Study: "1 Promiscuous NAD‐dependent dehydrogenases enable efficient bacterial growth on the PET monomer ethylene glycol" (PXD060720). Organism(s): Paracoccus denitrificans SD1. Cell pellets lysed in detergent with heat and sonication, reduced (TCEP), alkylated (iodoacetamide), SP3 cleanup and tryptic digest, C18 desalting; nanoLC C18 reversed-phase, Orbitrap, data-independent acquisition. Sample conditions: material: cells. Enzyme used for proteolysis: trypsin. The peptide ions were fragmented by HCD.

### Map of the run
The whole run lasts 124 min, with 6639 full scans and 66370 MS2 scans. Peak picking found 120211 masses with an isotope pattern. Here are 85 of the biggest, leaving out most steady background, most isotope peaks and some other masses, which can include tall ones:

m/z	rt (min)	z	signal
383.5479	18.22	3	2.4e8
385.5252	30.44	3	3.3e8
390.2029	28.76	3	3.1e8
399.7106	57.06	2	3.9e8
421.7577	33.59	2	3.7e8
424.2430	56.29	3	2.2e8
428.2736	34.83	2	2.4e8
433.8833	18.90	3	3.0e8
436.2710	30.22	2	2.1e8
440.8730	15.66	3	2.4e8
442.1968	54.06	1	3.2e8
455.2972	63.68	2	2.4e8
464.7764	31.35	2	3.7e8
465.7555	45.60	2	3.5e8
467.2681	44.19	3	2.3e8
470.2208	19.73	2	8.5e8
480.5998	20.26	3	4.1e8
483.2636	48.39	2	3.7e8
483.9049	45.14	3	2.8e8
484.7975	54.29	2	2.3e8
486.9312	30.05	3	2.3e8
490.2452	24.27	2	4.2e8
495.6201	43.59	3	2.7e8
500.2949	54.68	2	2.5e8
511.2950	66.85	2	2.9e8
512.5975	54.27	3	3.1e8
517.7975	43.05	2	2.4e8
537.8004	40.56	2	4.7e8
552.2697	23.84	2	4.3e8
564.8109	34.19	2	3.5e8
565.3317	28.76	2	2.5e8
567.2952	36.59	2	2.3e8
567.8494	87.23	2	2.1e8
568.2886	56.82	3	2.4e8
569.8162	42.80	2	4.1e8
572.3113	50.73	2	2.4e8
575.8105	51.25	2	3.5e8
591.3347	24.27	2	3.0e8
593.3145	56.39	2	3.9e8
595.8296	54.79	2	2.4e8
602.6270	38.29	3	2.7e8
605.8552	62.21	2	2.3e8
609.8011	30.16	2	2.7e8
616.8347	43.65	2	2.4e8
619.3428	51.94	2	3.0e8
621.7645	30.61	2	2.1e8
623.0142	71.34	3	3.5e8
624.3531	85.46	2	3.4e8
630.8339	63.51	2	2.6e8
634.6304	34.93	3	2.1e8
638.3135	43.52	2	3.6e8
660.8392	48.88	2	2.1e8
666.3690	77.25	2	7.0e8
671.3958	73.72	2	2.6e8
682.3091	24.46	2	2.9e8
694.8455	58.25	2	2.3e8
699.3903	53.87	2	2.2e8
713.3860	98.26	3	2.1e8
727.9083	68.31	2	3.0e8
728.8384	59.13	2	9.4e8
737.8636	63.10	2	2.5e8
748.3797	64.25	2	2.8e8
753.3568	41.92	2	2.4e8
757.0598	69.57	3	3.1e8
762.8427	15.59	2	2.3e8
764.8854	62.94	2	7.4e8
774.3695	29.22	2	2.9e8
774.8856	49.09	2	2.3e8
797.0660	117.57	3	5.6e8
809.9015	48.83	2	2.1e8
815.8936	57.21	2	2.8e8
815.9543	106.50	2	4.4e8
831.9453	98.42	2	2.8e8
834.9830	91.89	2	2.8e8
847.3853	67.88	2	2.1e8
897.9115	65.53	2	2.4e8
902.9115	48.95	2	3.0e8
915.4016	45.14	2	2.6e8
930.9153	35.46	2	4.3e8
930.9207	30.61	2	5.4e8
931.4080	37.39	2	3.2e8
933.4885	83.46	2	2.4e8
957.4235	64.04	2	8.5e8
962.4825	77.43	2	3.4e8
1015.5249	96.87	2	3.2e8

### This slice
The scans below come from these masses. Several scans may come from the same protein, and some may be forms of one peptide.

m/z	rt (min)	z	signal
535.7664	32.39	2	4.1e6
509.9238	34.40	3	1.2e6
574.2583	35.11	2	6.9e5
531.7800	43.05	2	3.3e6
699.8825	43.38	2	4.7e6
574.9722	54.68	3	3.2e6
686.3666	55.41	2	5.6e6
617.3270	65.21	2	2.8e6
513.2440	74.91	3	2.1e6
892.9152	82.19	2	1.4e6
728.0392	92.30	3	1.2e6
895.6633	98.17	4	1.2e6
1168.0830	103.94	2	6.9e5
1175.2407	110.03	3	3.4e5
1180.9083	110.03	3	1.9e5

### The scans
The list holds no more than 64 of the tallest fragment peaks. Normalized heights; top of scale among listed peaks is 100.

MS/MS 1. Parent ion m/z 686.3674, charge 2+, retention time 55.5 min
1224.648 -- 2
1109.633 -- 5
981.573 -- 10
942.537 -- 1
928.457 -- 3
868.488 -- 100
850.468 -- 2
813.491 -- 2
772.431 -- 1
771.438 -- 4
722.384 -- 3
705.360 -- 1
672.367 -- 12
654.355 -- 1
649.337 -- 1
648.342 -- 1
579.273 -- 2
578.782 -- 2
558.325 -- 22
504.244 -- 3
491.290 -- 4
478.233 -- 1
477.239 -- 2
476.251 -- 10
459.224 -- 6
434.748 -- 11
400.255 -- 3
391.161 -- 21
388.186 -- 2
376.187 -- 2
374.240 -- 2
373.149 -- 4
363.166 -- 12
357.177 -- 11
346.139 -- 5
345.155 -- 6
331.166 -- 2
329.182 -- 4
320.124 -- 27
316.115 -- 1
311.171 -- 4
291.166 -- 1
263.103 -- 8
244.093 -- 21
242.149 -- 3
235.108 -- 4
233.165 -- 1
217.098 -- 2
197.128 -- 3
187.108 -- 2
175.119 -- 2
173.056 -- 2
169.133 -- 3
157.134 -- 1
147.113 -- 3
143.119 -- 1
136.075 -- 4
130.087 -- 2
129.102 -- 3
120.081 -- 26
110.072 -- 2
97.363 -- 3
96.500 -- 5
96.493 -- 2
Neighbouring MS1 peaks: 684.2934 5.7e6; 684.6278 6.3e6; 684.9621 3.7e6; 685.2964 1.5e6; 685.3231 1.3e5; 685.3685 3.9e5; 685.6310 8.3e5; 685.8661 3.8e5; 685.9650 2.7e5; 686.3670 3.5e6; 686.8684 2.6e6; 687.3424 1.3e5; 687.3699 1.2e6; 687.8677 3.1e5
Candidates, best first:
1) FDGALPVNPSGGLK (0.99)
Protein: Thiolase (Pden_4819, A1BBI6)
Ions assigned:
| m/z | ion |
|---|---|
| 868.488 | y_9 |
| 320.124 | b_3 |
| 120.081 | imm. F |
| 558.325 | y_6 |
| 244.093 | int. DGA |
| 391.161 | b_4 |
| 363.166 | a_4 |
| 672.367 | y_7 |
| 357.177 | int. DGAL |
| 434.748 | y_9^2+ |
| 981.573 | y_10 |
| 476.251 | a_5 |
| 263.103 | b_2 |
| 1109.633 | y_12 |
| 771.438 | y_8 |
| 311.171 | int. PVN |
| 491.290 | y_10^2+ |
| 235.108 | a_2 |
| 373.149 | b_4-18 |
| 242.149 | int. GAL |
| 197.128 | int. PV |
| 169.133 | int. PV-28 |
| 504.244 | b_5 |
| 129.102 | y_1-18 |
| 147.113 | y_1 |
| 374.240 | y_4 |
| 1224.648 | y_13 |
| 173.056 | int. DG |
| 130.087 | y_1-17 |
| 654.355 | y_7-18 |

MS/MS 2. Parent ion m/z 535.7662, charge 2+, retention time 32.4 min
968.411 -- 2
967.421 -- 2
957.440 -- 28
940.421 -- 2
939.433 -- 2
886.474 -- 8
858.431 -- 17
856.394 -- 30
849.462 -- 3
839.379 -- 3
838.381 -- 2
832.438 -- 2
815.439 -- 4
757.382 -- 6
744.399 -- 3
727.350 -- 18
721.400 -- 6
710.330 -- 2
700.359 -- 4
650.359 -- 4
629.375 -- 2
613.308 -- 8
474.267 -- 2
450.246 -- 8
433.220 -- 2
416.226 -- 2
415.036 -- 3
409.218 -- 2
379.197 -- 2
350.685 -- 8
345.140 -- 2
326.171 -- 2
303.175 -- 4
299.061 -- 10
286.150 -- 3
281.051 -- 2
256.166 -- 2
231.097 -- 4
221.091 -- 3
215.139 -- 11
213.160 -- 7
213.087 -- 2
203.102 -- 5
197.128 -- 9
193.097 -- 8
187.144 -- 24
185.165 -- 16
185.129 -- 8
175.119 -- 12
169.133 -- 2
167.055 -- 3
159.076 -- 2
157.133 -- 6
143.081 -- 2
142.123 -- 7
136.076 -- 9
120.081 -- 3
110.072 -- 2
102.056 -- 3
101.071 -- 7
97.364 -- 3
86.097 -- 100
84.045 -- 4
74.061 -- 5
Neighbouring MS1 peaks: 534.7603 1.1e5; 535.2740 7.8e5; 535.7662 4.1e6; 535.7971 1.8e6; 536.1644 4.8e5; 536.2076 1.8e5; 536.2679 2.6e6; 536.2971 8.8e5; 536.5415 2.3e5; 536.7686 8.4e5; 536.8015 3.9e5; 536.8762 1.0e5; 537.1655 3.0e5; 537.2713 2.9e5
Candidates, best first:
1) ITENYFQR (0.99)
Protein: Thiolase (Pden_4819, A1BBI6)
Ions assigned:
| m/z | ion |
|---|---|
| 86.097 | imm. L/I |
| 856.394 | y_6 |
| 957.440 | y_7 |
| 187.144 | a_2 |
| 727.350 | y_5 |
| 175.119 | y_1 |
| 215.139 | b_2 |
| 136.076 | imm. Y |
| 197.128 | b_2-18 |
| 613.308 | y_4 |
| 450.246 | y_3 |
| 101.071 | imm. Q |
| 203.102 | int. TE-28 |
| 74.061 | imm. T |
| 231.097 | int. TE |
| 303.175 | y_2 |
| 84.045 | imm. E-18 |
| 286.150 | y_2-17 |
| 120.081 | imm. F |
| 102.056 | imm. E |
| 710.330 | y_5-17 |
| 838.381 | y_6-18 |
| 213.087 | int. TE-18 |
| 940.421 | y_7-17 |
| 345.140 | int. TEN |
| 326.171 | b_3-18 |
| 939.433 | y_7-18 |
| 433.220 | y_3-17 |
Probably co-isolated: GYQALQAYR/2 at m/z 535.27, with b_2 221.091, y_3 409.218, y_5 650.359, y_6 721.400, y_7 849.462

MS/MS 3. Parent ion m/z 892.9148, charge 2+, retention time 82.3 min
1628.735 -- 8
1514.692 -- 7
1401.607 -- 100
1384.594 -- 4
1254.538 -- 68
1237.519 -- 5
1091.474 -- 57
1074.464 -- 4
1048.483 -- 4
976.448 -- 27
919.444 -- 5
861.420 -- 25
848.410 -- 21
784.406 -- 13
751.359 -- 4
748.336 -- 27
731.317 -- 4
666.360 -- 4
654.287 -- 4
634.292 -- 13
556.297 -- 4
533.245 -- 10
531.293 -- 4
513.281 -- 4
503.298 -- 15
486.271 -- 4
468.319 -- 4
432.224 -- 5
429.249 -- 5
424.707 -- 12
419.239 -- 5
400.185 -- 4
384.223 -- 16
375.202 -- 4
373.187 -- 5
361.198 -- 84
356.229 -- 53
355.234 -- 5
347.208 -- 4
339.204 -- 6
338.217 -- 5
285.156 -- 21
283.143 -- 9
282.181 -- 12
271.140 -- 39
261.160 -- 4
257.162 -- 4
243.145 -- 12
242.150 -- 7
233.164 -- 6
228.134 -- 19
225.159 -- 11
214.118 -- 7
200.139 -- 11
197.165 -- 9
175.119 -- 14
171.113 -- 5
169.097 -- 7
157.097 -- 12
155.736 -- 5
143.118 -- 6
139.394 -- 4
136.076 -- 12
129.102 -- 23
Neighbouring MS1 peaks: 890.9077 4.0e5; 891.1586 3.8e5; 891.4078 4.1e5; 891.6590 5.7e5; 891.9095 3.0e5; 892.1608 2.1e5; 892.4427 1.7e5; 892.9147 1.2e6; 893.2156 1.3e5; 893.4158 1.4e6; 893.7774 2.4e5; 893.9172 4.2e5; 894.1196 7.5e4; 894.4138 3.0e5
Candidates, best first:
1) GVGGIFYDDLNTGDWR (0.99)
Protein: coproporphyrinogen oxidase (Pden_1752, A1B2V5)
Ions assigned:
| m/z | ion |
|---|---|
| 1401.607 | y_11 |
| 361.198 | y_2 |
| 1254.538 | y_10 |
| 1091.474 | y_9 |
| 356.229 | a_5 |
| 271.140 | b_4 |
| 976.448 | y_8 |
| 748.336 | y_6 |
| 861.420 | y_7 |
| 129.102 | a_2 |
| 228.134 | int. LN |
| 384.223 | b_5 |
| 503.298 | a_6 |
| 175.119 | y_1 |
| 634.292 | y_5 |
| 136.076 | imm. Y |
| 243.145 | a_4 |
| 157.097 | b_2 |
| 200.139 | int. LN-28 |
| 533.245 | y_4 |
| 1628.735 | y_14 |
| 214.118 | b_3 |
| 1514.692 | y_12 |
| 143.118 | int. GI-28 |
| 233.164 | int. IF-28 |
| 171.113 | int. GI |
| 1237.519 | y_10-17 |
| 375.202 | int. GGIF |
| 513.281 | b_6-18 |
| 531.293 | b_6 |
| 731.317 | y_6-17 |
| 261.160 | int. IF |

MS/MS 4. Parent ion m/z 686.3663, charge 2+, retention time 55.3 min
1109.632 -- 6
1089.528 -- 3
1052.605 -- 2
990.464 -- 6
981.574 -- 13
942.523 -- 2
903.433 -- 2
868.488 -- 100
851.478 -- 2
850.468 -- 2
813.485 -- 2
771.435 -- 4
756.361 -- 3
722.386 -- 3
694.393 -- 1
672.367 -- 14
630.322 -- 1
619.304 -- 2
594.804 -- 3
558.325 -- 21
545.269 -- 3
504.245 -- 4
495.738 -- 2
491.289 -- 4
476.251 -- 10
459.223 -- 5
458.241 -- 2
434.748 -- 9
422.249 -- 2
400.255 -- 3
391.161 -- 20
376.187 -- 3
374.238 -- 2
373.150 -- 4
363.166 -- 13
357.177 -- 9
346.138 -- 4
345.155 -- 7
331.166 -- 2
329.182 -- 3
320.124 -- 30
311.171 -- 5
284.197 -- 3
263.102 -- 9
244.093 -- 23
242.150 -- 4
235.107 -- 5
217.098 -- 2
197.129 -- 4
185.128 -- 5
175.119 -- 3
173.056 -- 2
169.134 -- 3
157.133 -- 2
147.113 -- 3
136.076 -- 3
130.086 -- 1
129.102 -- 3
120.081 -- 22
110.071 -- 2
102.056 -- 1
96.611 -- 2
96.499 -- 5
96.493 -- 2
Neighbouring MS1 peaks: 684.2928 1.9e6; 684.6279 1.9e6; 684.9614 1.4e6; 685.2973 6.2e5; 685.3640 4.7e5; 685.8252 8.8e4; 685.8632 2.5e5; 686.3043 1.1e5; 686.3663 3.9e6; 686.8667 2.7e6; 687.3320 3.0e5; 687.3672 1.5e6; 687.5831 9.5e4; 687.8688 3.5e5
The same precursor as scan 1 and at about the same time. Recurring here: that scan's y_6, y_7, y_8, y_9, y_9^2+, y_10, y_10^2+ and y_12.
Candidates, best first:
1) FDGALPVNPSGGLK (0.99)
Protein: Thiolase (Pden_4819, A1BBI6)
Ions assigned:
| m/z | ion |
|---|---|
| 868.488 | y_9 |
| 320.124 | b_3 |
| 244.093 | int. DGA |
| 120.081 | imm. F |
| 558.325 | y_6 |
| 391.161 | b_4 |
| 672.367 | y_7 |
| 363.166 | a_4 |
| 981.574 | y_10 |
| 476.251 | a_5 |
| 263.102 | b_2 |
| 357.177 | int. DGAL |
| 434.748 | y_9^2+ |
| 1109.632 | y_12 |
| 235.107 | a_2 |
| 311.171 | int. PVN |
| 771.435 | y_8 |
| 197.129 | int. PV |
| 373.150 | b_4-18 |
| 504.245 | b_5 |
| 242.150 | int. GAL |
| 491.289 | y_10^2+ |
| 129.102 | y_1-18 |
| 169.134 | int. PV-28 |
| 147.113 | y_1 |
| 374.238 | y_4 |
| 1052.605 | y_11 |
| 173.056 | int. DG |
| 130.086 | y_1-17 |
Probably co-isolated: LAVVSFHSLEDR/2 at m/z 686.86, with y_1 175.119, b_2 185.128, b_3 284.197, y_5 619.304, y_6 756.361, y_7 903.433, y_8 990.464, y_9 1089.528

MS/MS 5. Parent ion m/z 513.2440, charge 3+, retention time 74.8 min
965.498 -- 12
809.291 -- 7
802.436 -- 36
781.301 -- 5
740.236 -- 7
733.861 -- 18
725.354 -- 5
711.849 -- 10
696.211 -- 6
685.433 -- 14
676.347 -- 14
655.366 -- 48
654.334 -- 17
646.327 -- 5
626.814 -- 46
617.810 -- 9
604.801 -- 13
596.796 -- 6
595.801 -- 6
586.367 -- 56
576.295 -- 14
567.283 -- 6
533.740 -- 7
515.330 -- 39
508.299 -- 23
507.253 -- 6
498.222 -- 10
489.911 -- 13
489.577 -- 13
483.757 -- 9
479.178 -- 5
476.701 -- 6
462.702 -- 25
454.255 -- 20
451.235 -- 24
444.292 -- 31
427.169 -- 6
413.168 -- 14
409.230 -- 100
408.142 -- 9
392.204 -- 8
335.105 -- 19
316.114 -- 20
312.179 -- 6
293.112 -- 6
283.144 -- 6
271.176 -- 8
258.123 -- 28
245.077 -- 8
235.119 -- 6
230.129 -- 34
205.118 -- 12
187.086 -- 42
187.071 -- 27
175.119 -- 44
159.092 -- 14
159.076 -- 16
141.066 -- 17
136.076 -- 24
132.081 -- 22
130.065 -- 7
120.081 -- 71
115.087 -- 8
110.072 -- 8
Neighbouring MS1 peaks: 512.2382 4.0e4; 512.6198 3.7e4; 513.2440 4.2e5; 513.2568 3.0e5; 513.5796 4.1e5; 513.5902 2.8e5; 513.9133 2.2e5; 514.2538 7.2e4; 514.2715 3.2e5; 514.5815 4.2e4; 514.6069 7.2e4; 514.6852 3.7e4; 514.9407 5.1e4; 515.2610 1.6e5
Candidates, best first:
1) AWADEYFFVPHR (0.99)
Protein: coproporphyrinogen oxidase (Pden_1752, A1B2V5)
Ions assigned:
| m/z | ion |
|---|---|
| 409.230 | y_3 |
| 120.081 | imm. F |
| 655.366 | y_5 |
| 175.119 | y_1 |
| 802.436 | y_6 |
| 230.129 | a_2 |
| 258.123 | b_2 |
| 187.071 | int. AD |
| 136.076 | imm. Y |
| 508.299 | y_4 |
| 316.114 | int. ADE |
| 159.076 | int. AD-28 |
| 159.092 | imm. W |
| 965.498 | y_7 |
| 205.118 | y_3^2+ |
| 408.142 | int. DEY |
| 110.072 | imm. H |
| 392.204 | y_3-17 |
| 245.077 | int. DE |
| 235.119 | int. PH |
| 293.112 | int. EY |
| 312.179 | y_2 |
| 479.178 | int. ADEY |

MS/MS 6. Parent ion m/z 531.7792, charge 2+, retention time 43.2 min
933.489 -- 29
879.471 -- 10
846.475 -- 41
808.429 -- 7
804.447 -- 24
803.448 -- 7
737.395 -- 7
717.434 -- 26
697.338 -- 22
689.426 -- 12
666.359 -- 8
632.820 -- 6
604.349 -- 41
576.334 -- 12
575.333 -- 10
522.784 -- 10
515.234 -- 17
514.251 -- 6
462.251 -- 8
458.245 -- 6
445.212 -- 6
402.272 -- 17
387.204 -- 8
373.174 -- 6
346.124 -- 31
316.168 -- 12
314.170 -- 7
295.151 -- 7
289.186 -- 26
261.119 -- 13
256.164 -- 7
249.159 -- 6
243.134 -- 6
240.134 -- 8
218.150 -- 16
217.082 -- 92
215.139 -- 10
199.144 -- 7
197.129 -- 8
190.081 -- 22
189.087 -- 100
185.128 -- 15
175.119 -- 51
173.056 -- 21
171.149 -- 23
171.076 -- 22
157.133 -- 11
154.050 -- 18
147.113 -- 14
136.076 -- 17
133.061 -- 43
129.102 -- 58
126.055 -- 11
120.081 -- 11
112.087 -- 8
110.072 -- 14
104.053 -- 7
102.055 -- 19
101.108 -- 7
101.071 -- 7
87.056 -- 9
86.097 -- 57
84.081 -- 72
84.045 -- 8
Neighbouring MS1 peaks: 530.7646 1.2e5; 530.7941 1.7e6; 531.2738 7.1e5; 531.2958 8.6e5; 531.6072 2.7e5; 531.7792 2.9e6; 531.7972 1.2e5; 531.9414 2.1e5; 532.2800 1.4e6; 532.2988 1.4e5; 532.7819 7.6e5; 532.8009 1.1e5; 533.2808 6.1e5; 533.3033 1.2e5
Candidates, best first:
1) SEELAMIAAK (0.99)
Protein: Thiolase (Pden_4819, A1BBI6)
Ions assigned:
| m/z | ion |
|---|---|
| 189.087 | a_2 |
| 217.082 | b_2 |
| 84.081 | imm. K-17 |
| 129.102 | y_1-18 |
| 86.097 | imm. L/I |
| 604.349 | y_6 |
| 846.475 | y_8 |
| 346.124 | b_3 |
| 289.186 | y_3 |
| 717.434 | y_7 |
| 102.055 | imm. E |
| 402.272 | y_4 |
| 218.150 | y_2 |
| 147.113 | y_1 |
| 316.168 | int. LAM |
| 84.045 | imm. E-18 |
| 387.204 | int. AMIA |
| 101.108 | imm. K |
| 256.164 | int. IAA |
| 314.170 | int. ELA |
| 104.053 | imm. M |
| 445.212 | int. ELAM |

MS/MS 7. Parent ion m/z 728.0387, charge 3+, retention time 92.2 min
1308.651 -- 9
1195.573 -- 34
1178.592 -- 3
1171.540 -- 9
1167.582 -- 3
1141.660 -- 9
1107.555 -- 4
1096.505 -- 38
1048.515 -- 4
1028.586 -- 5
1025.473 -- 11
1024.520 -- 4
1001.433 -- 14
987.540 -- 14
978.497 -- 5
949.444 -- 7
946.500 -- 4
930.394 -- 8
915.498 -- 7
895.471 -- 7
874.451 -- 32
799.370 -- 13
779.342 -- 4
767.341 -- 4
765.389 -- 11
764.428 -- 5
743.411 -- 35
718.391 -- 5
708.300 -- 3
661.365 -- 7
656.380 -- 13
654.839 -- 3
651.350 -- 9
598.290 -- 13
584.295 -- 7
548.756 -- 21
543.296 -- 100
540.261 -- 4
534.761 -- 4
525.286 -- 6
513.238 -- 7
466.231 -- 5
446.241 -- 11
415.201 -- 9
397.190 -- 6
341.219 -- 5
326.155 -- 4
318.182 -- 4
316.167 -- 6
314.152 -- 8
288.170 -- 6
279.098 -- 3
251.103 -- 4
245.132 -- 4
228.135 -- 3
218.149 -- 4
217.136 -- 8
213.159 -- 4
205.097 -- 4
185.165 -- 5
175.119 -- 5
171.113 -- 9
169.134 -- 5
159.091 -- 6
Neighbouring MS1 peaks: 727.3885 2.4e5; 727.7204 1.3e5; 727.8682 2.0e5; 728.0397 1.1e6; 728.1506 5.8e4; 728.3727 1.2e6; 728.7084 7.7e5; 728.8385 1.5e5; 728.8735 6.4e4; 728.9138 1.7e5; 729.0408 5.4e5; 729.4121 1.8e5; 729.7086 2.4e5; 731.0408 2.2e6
Candidates, best first:
1) FGLATGHDPEAVLMSLPPMAK (0.99)
Protein: coproporphyrinogen oxidase (Pden_1752, A1B2V5)
Ions assigned:
| m/z | ion |
|---|---|
| 543.296 | y_5 |
| 1096.505 | b_11 |
| 743.411 | y_7 |
| 1195.573 | b_12 |
| 874.451 | y_8 |
| 548.756 | b_11^2+ |
| 987.540 | y_9 |
| 656.380 | y_6 |
| 799.370 | b_8 |
| 598.290 | b_12^2+ |
| 446.241 | y_4 |
| 1025.473 | b_10 |
| 171.113 | int. GL |
| 1308.651 | b_13 |
| 217.136 | int. LM-28 |
| 513.238 | b_10^2+ |
| 397.190 | int. PPMA |
| 185.165 | int. VL-28 |
| 213.159 | int. VL |
| 318.182 | b_3 |
| 205.097 | b_2 |
| 218.149 | y_2 |
| 245.132 | int. LM |
| 326.155 | int. PPM |
| 1167.582 | a_12 |

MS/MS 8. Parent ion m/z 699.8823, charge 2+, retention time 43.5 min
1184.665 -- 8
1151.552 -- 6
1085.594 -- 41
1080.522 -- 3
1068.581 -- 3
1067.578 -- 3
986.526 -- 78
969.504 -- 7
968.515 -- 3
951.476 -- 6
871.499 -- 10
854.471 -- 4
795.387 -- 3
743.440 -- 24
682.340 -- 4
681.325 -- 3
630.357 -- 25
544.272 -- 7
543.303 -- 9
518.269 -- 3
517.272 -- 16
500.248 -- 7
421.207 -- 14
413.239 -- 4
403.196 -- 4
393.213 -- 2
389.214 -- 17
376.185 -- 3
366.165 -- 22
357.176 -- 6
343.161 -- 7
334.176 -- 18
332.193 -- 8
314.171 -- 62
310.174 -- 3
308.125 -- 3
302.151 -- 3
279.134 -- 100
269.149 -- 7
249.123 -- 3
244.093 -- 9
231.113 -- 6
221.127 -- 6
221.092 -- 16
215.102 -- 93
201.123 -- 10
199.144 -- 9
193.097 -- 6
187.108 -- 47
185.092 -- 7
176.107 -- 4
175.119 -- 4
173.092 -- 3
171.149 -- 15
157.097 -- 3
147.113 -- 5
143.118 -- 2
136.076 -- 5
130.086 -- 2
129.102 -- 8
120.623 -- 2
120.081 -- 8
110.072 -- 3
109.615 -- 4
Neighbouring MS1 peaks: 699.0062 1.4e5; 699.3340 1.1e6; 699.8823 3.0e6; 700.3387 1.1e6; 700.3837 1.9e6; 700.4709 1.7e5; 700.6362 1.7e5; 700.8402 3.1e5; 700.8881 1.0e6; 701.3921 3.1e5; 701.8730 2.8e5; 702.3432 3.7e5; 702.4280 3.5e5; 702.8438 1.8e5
Candidates, best first: no confident match

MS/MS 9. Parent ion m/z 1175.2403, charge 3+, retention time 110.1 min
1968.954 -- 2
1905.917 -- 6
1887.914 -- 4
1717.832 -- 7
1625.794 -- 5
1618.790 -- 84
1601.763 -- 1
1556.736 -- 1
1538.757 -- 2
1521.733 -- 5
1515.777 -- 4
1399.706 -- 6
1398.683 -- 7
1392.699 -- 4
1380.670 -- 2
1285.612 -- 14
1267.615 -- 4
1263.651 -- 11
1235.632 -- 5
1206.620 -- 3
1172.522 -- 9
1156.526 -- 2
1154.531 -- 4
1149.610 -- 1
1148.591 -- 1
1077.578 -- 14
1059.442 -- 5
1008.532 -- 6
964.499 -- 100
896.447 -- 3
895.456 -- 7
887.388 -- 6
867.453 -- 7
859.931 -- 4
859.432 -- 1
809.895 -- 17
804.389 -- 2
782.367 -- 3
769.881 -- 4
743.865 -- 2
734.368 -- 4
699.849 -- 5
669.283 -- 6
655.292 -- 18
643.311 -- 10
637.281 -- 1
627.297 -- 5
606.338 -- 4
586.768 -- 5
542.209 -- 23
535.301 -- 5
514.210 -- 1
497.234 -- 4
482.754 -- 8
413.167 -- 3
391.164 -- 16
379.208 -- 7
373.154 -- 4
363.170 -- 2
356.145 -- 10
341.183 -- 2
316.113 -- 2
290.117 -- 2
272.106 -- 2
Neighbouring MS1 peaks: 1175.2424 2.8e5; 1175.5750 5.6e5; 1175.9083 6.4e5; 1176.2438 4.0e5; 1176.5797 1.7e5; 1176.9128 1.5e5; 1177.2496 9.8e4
Candidates, best first:
1) MSATPGDQVGDILLSASYVPEEGEIPGGFAGVFGR (0.99)
Protein: Thiolase (Pden_4819, A1BBI6)
Ions assigned:
| m/z | ion |
|---|---|
| 964.499 | y_10 |
| 1618.790 | y_16 |
| 542.209 | int. PEEGE |
| 655.292 | int. PEEGEI |
| 809.895 | y_16^2+ |
| 391.164 | b_4 |
| 1077.578 | y_11 |
| 1285.612 | b_13 |
| 1263.651 | y_13 |
| 356.145 | int. PEE |
| 1172.522 | b_12 |
| 482.754 | y_10^2+ |
| 379.208 | y_3 |
| 1398.683 | b_14 |
| 1717.832 | y_17 |
| 867.453 | y_9 |
| 1905.917 | b_19 |
| 887.388 | b_9 |
| 535.301 | y_5 |
| 1625.794 | b_17-18 |
| 1521.733 | y_15 |
| 1059.442 | b_11 |
| 1267.615 | b_13-18 |
| 373.154 | b_4-18 |
| 497.234 | int. PGDQV |
| 606.338 | y_6 |
| 1392.699 | y_14 |
| 1154.531 | b_12-18 |
| 1887.914 | b_19-18 |
| 413.167 | int. PEEG |
| 1206.620 | y_12 |
| 1538.757 | b_16-18 |
| 290.117 | b_3 |
| 1380.670 | b_14-18 |
| 272.106 | b_3-18 |
| 316.113 | int. EEG |
| 363.170 | a_4 |
| 859.432 | y_17^2+ |
| 1601.763 | y_16-17 |
| 1556.736 | b_16 |

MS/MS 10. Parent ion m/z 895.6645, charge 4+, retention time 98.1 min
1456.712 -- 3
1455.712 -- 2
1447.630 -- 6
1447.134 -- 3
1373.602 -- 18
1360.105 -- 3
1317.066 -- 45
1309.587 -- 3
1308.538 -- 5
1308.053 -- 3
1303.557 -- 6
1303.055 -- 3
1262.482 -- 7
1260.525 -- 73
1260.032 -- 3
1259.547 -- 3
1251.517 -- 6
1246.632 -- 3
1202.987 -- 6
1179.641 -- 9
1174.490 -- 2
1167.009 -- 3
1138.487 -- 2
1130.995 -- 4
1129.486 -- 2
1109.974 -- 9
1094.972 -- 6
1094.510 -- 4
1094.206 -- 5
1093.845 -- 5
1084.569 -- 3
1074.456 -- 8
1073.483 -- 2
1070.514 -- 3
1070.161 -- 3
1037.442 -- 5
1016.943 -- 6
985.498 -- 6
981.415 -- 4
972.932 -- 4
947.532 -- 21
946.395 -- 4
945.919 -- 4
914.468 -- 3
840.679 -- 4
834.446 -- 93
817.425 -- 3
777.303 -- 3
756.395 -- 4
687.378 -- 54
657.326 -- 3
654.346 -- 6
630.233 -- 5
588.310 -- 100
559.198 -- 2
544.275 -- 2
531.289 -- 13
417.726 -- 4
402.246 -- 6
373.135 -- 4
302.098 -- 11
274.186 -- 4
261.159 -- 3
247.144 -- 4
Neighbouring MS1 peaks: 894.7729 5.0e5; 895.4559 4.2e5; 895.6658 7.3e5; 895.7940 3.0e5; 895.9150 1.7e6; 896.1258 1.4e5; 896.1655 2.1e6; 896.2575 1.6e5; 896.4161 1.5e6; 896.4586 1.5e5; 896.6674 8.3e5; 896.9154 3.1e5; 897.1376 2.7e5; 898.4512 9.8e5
Candidates, best first: no peptide assigned

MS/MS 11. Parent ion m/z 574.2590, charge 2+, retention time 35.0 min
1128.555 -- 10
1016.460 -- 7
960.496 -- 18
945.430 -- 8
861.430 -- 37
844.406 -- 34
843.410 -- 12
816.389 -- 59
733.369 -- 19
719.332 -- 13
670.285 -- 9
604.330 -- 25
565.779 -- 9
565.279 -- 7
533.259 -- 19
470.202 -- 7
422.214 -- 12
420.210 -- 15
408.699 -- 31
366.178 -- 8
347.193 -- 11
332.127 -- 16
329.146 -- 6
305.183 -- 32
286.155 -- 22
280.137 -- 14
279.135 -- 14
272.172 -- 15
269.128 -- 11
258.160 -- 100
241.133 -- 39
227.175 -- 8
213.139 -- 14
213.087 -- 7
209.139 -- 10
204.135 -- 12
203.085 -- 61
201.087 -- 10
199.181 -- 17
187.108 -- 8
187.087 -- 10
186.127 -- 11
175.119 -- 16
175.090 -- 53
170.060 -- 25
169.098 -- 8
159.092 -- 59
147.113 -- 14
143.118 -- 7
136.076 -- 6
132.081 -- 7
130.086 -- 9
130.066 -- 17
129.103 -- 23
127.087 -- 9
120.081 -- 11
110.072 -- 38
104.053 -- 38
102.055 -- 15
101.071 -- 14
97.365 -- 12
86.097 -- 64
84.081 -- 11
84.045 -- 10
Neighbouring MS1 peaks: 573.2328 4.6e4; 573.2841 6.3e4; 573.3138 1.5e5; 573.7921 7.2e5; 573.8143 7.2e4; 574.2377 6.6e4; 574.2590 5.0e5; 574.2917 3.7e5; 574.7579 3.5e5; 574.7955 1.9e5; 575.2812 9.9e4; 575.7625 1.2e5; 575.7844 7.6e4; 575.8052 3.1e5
Candidates, best first:
1) MAEPWGEAEK (0.99)
Protein: coproporphyrinogen oxidase (Pden_1752, A1B2V5)
Ions assigned:
| m/z | ion |
|---|---|
| 203.085 | b_2 |
| 159.092 | imm. W |
| 816.389 | y_7 |
| 175.090 | a_2 |
| 104.053 | imm. M |
| 408.699 | y_7^2+ |
| 129.103 | y_1-18 |
| 533.259 | y_5 |
| 332.127 | b_3 |
| 102.055 | imm. E |
| 147.113 | y_1 |
| 719.332 | y_6 |
| 347.193 | y_3 |
| 84.081 | imm. K-17 |
| 84.045 | imm. E-18 |
| 130.086 | y_1-17 |
| 670.285 | int. PWGEAE |
| 945.430 | y_8 |
| 1016.460 | y_9 |
| 470.202 | int. EPWG |
Probably co-isolated: WVQEALDTGK/2 at m/z 573.79, with y_2 204.135, b_2 286.155, y_3 305.183, y_4 420.210, y_6 604.330, y_7 733.369, y_8 861.430, y_9 960.496

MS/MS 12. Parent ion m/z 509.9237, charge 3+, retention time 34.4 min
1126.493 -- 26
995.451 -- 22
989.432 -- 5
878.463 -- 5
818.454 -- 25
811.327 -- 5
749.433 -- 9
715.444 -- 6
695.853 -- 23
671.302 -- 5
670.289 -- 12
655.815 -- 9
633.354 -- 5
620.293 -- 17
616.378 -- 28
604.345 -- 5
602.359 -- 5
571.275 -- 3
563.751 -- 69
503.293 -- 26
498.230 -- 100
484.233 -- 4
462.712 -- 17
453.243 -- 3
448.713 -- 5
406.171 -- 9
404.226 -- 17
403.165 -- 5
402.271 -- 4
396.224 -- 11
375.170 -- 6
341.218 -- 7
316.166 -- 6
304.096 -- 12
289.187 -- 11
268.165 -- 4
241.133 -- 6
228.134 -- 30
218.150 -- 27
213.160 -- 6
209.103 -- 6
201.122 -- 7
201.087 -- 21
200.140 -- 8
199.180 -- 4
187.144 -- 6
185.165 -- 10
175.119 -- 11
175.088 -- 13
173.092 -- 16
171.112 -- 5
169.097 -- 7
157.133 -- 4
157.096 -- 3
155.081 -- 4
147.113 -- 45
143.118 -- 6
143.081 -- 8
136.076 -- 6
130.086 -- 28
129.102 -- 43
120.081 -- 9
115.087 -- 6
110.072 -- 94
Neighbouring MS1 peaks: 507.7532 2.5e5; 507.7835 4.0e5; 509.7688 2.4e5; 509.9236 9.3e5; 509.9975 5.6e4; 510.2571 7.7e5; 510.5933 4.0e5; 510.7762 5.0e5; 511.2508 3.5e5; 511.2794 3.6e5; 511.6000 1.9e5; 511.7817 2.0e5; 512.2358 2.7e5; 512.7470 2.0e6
Relative to scan 6, this peptide measures about 465.21 Da heavier. Shared peaks include that scan's y_1, y_2, y_3, y_4 and y_6. Shifted by that mass: scan 6's b_3 to 811.327 (b_7 here).
Candidates, best first:
1) HGDRSEELAMIAAK (0.99)
Protein: Thiolase (Pden_4819, A1BBI6)
Ions assigned:
| m/z | ion |
|---|---|
| 498.230 | b_9^2+ |
| 110.072 | imm. H |
| 563.751 | b_10^2+ |
| 147.113 | y_1 |
| 129.102 | y_1-18 |
| 130.086 | y_1-17 |
| 218.150 | y_2 |
| 1126.493 | b_10 |
| 695.853 | y_13^2+ |
| 995.451 | b_9 |
| 462.712 | b_8^2+ |
| 620.293 | b_11^2+ |
| 289.187 | y_3 |
| 655.815 | b_12^2+ |
| 406.171 | b_7^2+ |
| 143.081 | int. AA |
| 200.140 | y_2-18 |
| 201.122 | y_2-17 |
| 115.087 | int. AA-28 |
| 316.166 | int. LAM |
| 604.345 | y_6 |
| 811.327 | b_7 |
| 402.271 | y_4 |

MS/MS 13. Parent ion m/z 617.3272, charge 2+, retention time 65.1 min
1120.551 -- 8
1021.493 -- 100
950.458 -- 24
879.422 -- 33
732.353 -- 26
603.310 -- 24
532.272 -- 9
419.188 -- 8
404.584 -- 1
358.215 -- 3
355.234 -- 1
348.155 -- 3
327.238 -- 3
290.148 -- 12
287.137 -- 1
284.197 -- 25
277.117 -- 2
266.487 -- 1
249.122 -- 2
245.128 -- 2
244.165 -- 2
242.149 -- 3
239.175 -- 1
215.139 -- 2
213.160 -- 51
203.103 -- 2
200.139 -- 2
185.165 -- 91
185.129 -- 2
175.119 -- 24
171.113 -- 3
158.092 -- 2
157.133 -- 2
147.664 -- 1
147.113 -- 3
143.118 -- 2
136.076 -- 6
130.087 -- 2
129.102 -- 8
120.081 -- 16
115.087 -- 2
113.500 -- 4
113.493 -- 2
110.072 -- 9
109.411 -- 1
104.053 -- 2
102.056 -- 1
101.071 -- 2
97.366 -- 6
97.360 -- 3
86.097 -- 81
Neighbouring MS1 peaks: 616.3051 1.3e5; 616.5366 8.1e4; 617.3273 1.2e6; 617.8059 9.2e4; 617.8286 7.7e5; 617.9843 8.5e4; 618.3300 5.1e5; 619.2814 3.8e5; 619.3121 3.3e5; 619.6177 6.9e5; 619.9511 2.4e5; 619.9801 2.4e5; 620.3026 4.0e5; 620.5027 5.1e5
Candidates, best first:
1) IVAAFEALEDR (0.99)
Protein: coproporphyrinogen oxidase (Pden_1752, A1B2V5)
Ions assigned:
| m/z | ion |
|---|---|
| 1021.493 | y_9 |
| 185.165 | a_2 |
| 86.097 | imm. L/I |
| 213.160 | b_2 |
| 879.422 | y_7 |
| 732.353 | y_6 |
| 284.197 | b_3 |
| 950.458 | y_8 |
| 175.119 | y_1 |
| 603.310 | y_5 |
| 120.081 | imm. F |
| 290.148 | y_2 |
| 532.272 | y_4 |
| 419.188 | y_3 |
| 348.155 | int. AFE |
| 327.238 | a_4 |
| 242.149 | int. VAA |
| 171.113 | int. VA |
| 157.133 | int. AL-28 |
| 277.117 | int. FE |
| 185.129 | int. AL |
| 249.122 | int. FE-28 |
| 143.118 | int. VA-28 |
| 158.092 | y_1-17 |
| 355.234 | b_4 |
| 102.056 | imm. E |

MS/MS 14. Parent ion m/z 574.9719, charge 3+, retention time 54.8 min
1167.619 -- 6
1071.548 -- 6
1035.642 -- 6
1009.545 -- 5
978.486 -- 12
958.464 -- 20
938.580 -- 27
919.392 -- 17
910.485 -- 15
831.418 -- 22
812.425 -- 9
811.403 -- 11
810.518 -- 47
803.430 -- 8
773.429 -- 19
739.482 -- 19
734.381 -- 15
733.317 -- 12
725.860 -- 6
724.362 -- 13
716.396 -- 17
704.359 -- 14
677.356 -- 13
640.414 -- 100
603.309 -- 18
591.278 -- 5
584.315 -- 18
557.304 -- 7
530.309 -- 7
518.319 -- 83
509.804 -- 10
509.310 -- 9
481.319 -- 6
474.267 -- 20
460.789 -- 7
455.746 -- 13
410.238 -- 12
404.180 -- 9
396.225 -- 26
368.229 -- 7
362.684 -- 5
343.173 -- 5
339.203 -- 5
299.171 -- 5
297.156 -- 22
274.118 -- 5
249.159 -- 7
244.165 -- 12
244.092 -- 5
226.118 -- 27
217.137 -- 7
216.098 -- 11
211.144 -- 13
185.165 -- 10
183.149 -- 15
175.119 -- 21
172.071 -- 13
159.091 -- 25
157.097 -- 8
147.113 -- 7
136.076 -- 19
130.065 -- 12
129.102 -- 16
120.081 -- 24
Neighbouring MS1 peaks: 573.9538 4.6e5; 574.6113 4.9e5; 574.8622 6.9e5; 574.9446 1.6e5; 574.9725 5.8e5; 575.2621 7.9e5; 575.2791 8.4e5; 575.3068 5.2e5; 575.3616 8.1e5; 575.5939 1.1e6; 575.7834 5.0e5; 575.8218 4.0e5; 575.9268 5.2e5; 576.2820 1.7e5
Candidates, best first:
1) VGVNWSAVHGQLSAAAR (0.99)
Protein: coproporphyrinogen oxidase (Pden_1752, A1B2V5)
Ions assigned:
| m/z | ion |
|---|---|
| 159.091 | imm. W |
| 175.119 | y_1 |
| 773.429 | y_8 |
| 584.315 | y_12^2+ |
| 716.396 | y_7 |
| 129.102 | a_2 |
| 910.485 | y_9 |
| 734.381 | y_14^2+ |
| 455.746 | y_9^2+ |
| 677.356 | y_13^2+ |
| 812.425 | y_16^2+ |
| 157.097 | b_2 |
| 725.860 | y_14-17^2+ |
| 1167.619 | y_12 |
| 299.171 | int. GQL |
| 1009.545 | y_10 |

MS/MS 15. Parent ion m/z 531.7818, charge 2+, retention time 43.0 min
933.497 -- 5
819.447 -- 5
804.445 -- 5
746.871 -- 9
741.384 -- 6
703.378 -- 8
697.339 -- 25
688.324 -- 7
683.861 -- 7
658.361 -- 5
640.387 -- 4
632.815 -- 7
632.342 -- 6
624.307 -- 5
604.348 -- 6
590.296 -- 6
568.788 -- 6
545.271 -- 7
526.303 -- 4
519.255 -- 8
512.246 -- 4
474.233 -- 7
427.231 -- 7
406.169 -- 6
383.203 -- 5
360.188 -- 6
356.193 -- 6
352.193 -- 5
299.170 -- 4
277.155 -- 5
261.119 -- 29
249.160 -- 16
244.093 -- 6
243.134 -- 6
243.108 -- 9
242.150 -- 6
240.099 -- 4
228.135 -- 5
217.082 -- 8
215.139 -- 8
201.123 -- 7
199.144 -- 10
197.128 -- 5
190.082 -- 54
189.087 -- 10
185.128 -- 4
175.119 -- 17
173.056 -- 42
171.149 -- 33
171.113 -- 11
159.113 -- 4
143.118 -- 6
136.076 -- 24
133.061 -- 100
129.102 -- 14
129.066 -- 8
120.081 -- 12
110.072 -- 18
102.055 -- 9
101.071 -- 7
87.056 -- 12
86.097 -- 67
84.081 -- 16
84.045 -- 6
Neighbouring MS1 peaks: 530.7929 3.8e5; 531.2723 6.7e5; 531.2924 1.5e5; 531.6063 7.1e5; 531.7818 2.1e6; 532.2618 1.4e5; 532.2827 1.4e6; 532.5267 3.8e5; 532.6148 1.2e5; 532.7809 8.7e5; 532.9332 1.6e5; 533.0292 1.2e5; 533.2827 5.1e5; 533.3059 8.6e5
Candidates, best first:
1) SEELAMIAAK (0.60)
Protein: Thiolase (Pden_4819, A1BBI6), if the peptide is right
Ions assigned:
| m/z | ion |
|---|---|
| 86.097 | imm. L/I |
| 84.081 | imm. K-17 |
| 129.102 | y_1-18 |
| 189.087 | a_2 |
| 102.055 | imm. E |
| 217.082 | b_2 |
| 201.123 | y_2-17 |
| 604.348 | y_6 |
| 84.045 | imm. E-18 |

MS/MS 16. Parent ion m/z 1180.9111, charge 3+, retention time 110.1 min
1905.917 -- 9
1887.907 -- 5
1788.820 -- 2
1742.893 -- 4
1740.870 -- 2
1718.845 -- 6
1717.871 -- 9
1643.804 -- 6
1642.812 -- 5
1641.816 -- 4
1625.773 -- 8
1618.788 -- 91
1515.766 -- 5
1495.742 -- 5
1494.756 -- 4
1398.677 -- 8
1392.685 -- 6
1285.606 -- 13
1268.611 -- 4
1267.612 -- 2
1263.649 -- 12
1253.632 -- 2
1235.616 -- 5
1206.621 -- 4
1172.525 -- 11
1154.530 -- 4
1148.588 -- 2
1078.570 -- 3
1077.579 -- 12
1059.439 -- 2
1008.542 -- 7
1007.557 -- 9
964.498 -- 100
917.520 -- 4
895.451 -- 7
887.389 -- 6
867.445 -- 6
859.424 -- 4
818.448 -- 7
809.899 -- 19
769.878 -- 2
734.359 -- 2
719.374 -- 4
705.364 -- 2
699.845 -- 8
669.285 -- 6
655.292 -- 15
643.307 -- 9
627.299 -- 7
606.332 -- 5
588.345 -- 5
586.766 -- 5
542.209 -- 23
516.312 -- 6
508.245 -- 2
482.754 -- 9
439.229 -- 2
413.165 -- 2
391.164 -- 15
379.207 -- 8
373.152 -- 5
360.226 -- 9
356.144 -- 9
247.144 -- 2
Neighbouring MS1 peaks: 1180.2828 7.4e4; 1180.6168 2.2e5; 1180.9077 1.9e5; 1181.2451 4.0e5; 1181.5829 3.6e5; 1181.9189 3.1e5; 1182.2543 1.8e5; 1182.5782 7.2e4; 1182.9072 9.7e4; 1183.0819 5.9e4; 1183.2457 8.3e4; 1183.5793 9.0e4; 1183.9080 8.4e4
Candidates, best first:
1) MSATPGDQVGDILLSASYVP[Oxidation]EEGEIPGGFAGVFGR via the M+1 peak (0.99)
Protein: Thiolase (Pden_4819, A1BBI6)
Ions assigned:
| m/z | ion |
|---|---|
| 964.498 | y_10 |
| 391.164 | b_4 |
| 1285.606 | b_13 |
| 1077.579 | y_11 |
| 1263.649 | y_13 |
| 1172.525 | b_12 |
| 482.754 | y_10^2+ |
| 1905.917 | b_19 |
| 1398.677 | b_14 |
| 379.207 | y_3 |
| 867.445 | y_9 |
| 1643.804 | b_17 |
| 887.389 | b_9 |
| 1392.685 | y_14 |
| 1887.907 | b_19-18 |
| 606.332 | y_6 |
| 373.152 | b_4-18 |
| 1206.621 | y_12 |
| 1059.439 | b_11 |
| 247.144 | int. VF |

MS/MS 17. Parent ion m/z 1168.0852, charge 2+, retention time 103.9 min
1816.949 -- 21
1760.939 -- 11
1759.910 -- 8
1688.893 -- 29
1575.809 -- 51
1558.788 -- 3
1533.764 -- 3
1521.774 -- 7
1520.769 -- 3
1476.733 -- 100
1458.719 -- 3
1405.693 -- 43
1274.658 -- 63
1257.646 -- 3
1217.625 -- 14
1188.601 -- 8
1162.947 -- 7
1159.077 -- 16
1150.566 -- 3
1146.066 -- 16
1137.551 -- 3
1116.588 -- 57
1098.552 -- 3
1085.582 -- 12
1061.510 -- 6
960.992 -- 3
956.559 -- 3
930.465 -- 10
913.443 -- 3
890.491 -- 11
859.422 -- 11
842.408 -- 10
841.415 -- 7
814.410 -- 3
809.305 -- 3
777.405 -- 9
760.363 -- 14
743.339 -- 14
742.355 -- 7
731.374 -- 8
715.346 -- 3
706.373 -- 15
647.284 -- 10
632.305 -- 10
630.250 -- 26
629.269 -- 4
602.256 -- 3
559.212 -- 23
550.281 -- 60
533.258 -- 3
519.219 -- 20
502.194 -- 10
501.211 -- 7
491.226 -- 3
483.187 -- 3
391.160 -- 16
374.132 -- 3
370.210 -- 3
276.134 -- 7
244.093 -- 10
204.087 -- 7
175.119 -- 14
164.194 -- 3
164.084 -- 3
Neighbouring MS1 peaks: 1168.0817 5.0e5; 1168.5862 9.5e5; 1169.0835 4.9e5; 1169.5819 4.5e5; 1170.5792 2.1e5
Candidates, best first:
1) QDFQGALVAMGTPELAGVPFMR (0.99)
Protein: Thiolase (Pden_4819, A1BBI6)
Ions assigned:
| m/z | ion |
|---|---|
| 1476.733 | y_14 |
| 1274.658 | y_12 |
| 550.281 | y_4 |
| 1116.588 | y_10 |
| 1575.809 | y_15 |
| 1405.693 | y_13 |
| 1688.893 | y_16 |
| 630.250 | b_6-17 |
| 559.212 | b_5-17 |
| 1816.949 | y_18 |
| 519.219 | b_4 |
| 391.160 | b_3 |
| 1159.077 | parent-18^2+ |
| 706.373 | y_6 |
| 743.339 | b_7-17 |
| 175.119 | y_1 |
| 760.363 | b_7 |
| 1217.625 | y_11 |
| 890.491 | y_8 |
| 859.422 | b_8 |
| 842.408 | b_8-17 |
| 244.093 | b_2 |
| 647.284 | b_6 |
| 502.194 | b_4-17 |
| 930.465 | b_9 |
| 777.405 | y_7 |
| 1759.910 | y_17 |
| 742.355 | b_7-18 |
| 501.211 | b_4-18 |
| 276.134 | int. FQ |
| 841.415 | b_8-18 |
| 1061.510 | b_10 |
| 629.269 | b_6-18 |
| 1458.719 | y_14-18 |
| 370.210 | int. QGAL |
| 913.443 | b_9-17 |
| 533.258 | y_4-17 |
| 374.132 | b_3-17 |
| 491.226 | a_4 |
| 1257.646 | y_12-17 |

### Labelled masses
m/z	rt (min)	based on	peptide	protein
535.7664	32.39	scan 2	ITENYFQR	Thiolase (A1BBI6)
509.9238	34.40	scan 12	HGDRSEELAMIAAK	Thiolase (A1BBI6)
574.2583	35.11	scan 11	MAEPWGEAEK	coproporphyrinogen oxidase (A1B2V5)
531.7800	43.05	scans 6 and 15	SEELAMIAAK	Thiolase (A1BBI6)
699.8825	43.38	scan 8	unknown	-
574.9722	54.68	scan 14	VGVNWSAVHGQLSAAAR	coproporphyrinogen oxidase (A1B2V5)
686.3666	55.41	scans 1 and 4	FDGALPVNPSGGLK	Thiolase (A1BBI6)
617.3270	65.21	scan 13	IVAAFEALEDR	coproporphyrinogen oxidase (A1B2V5)
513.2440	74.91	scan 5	AWADEYFFVPHR	coproporphyrinogen oxidase (A1B2V5)
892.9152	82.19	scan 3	GVGGIFYDDLNTGDWR	coproporphyrinogen oxidase (A1B2V5)
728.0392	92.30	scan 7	FGLATGHDPEAVLMSLPPMAK	coproporphyrinogen oxidase (A1B2V5)
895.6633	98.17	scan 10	unknown	-
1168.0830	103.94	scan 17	QDFQGALVAMGTPELAGVPFMR	Thiolase (A1BBI6)
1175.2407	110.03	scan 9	MSATPGDQVGDILLSASYVPEEGEIPGGFAGVFGR	Thiolase (A1BBI6)
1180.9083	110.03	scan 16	MSATPGDQVGDILLSASYVP[Oxidation]EEGEIPGGFAGVFGR via the M+1 peak	Thiolase (A1BBI6)

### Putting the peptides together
- Scans 1, 2, 4, 6, 9, 12, 16 and 17: 6 peptides of Thiolase (Pden_4819, A1BBI6). These scans cover residues 59-80, 115-171 and 319-332 of its 389 residues. Scan 15 may belong here too.
- Scans 3, 5, 7, 11, 13 and 14: 6 peptides of coproporphyrinogen oxidase (Pden_1752, A1B2V5). These scans cover residues 21-31, 69-85, 176-187, 192-207, 232-241 and 264-284 of its 286 residues.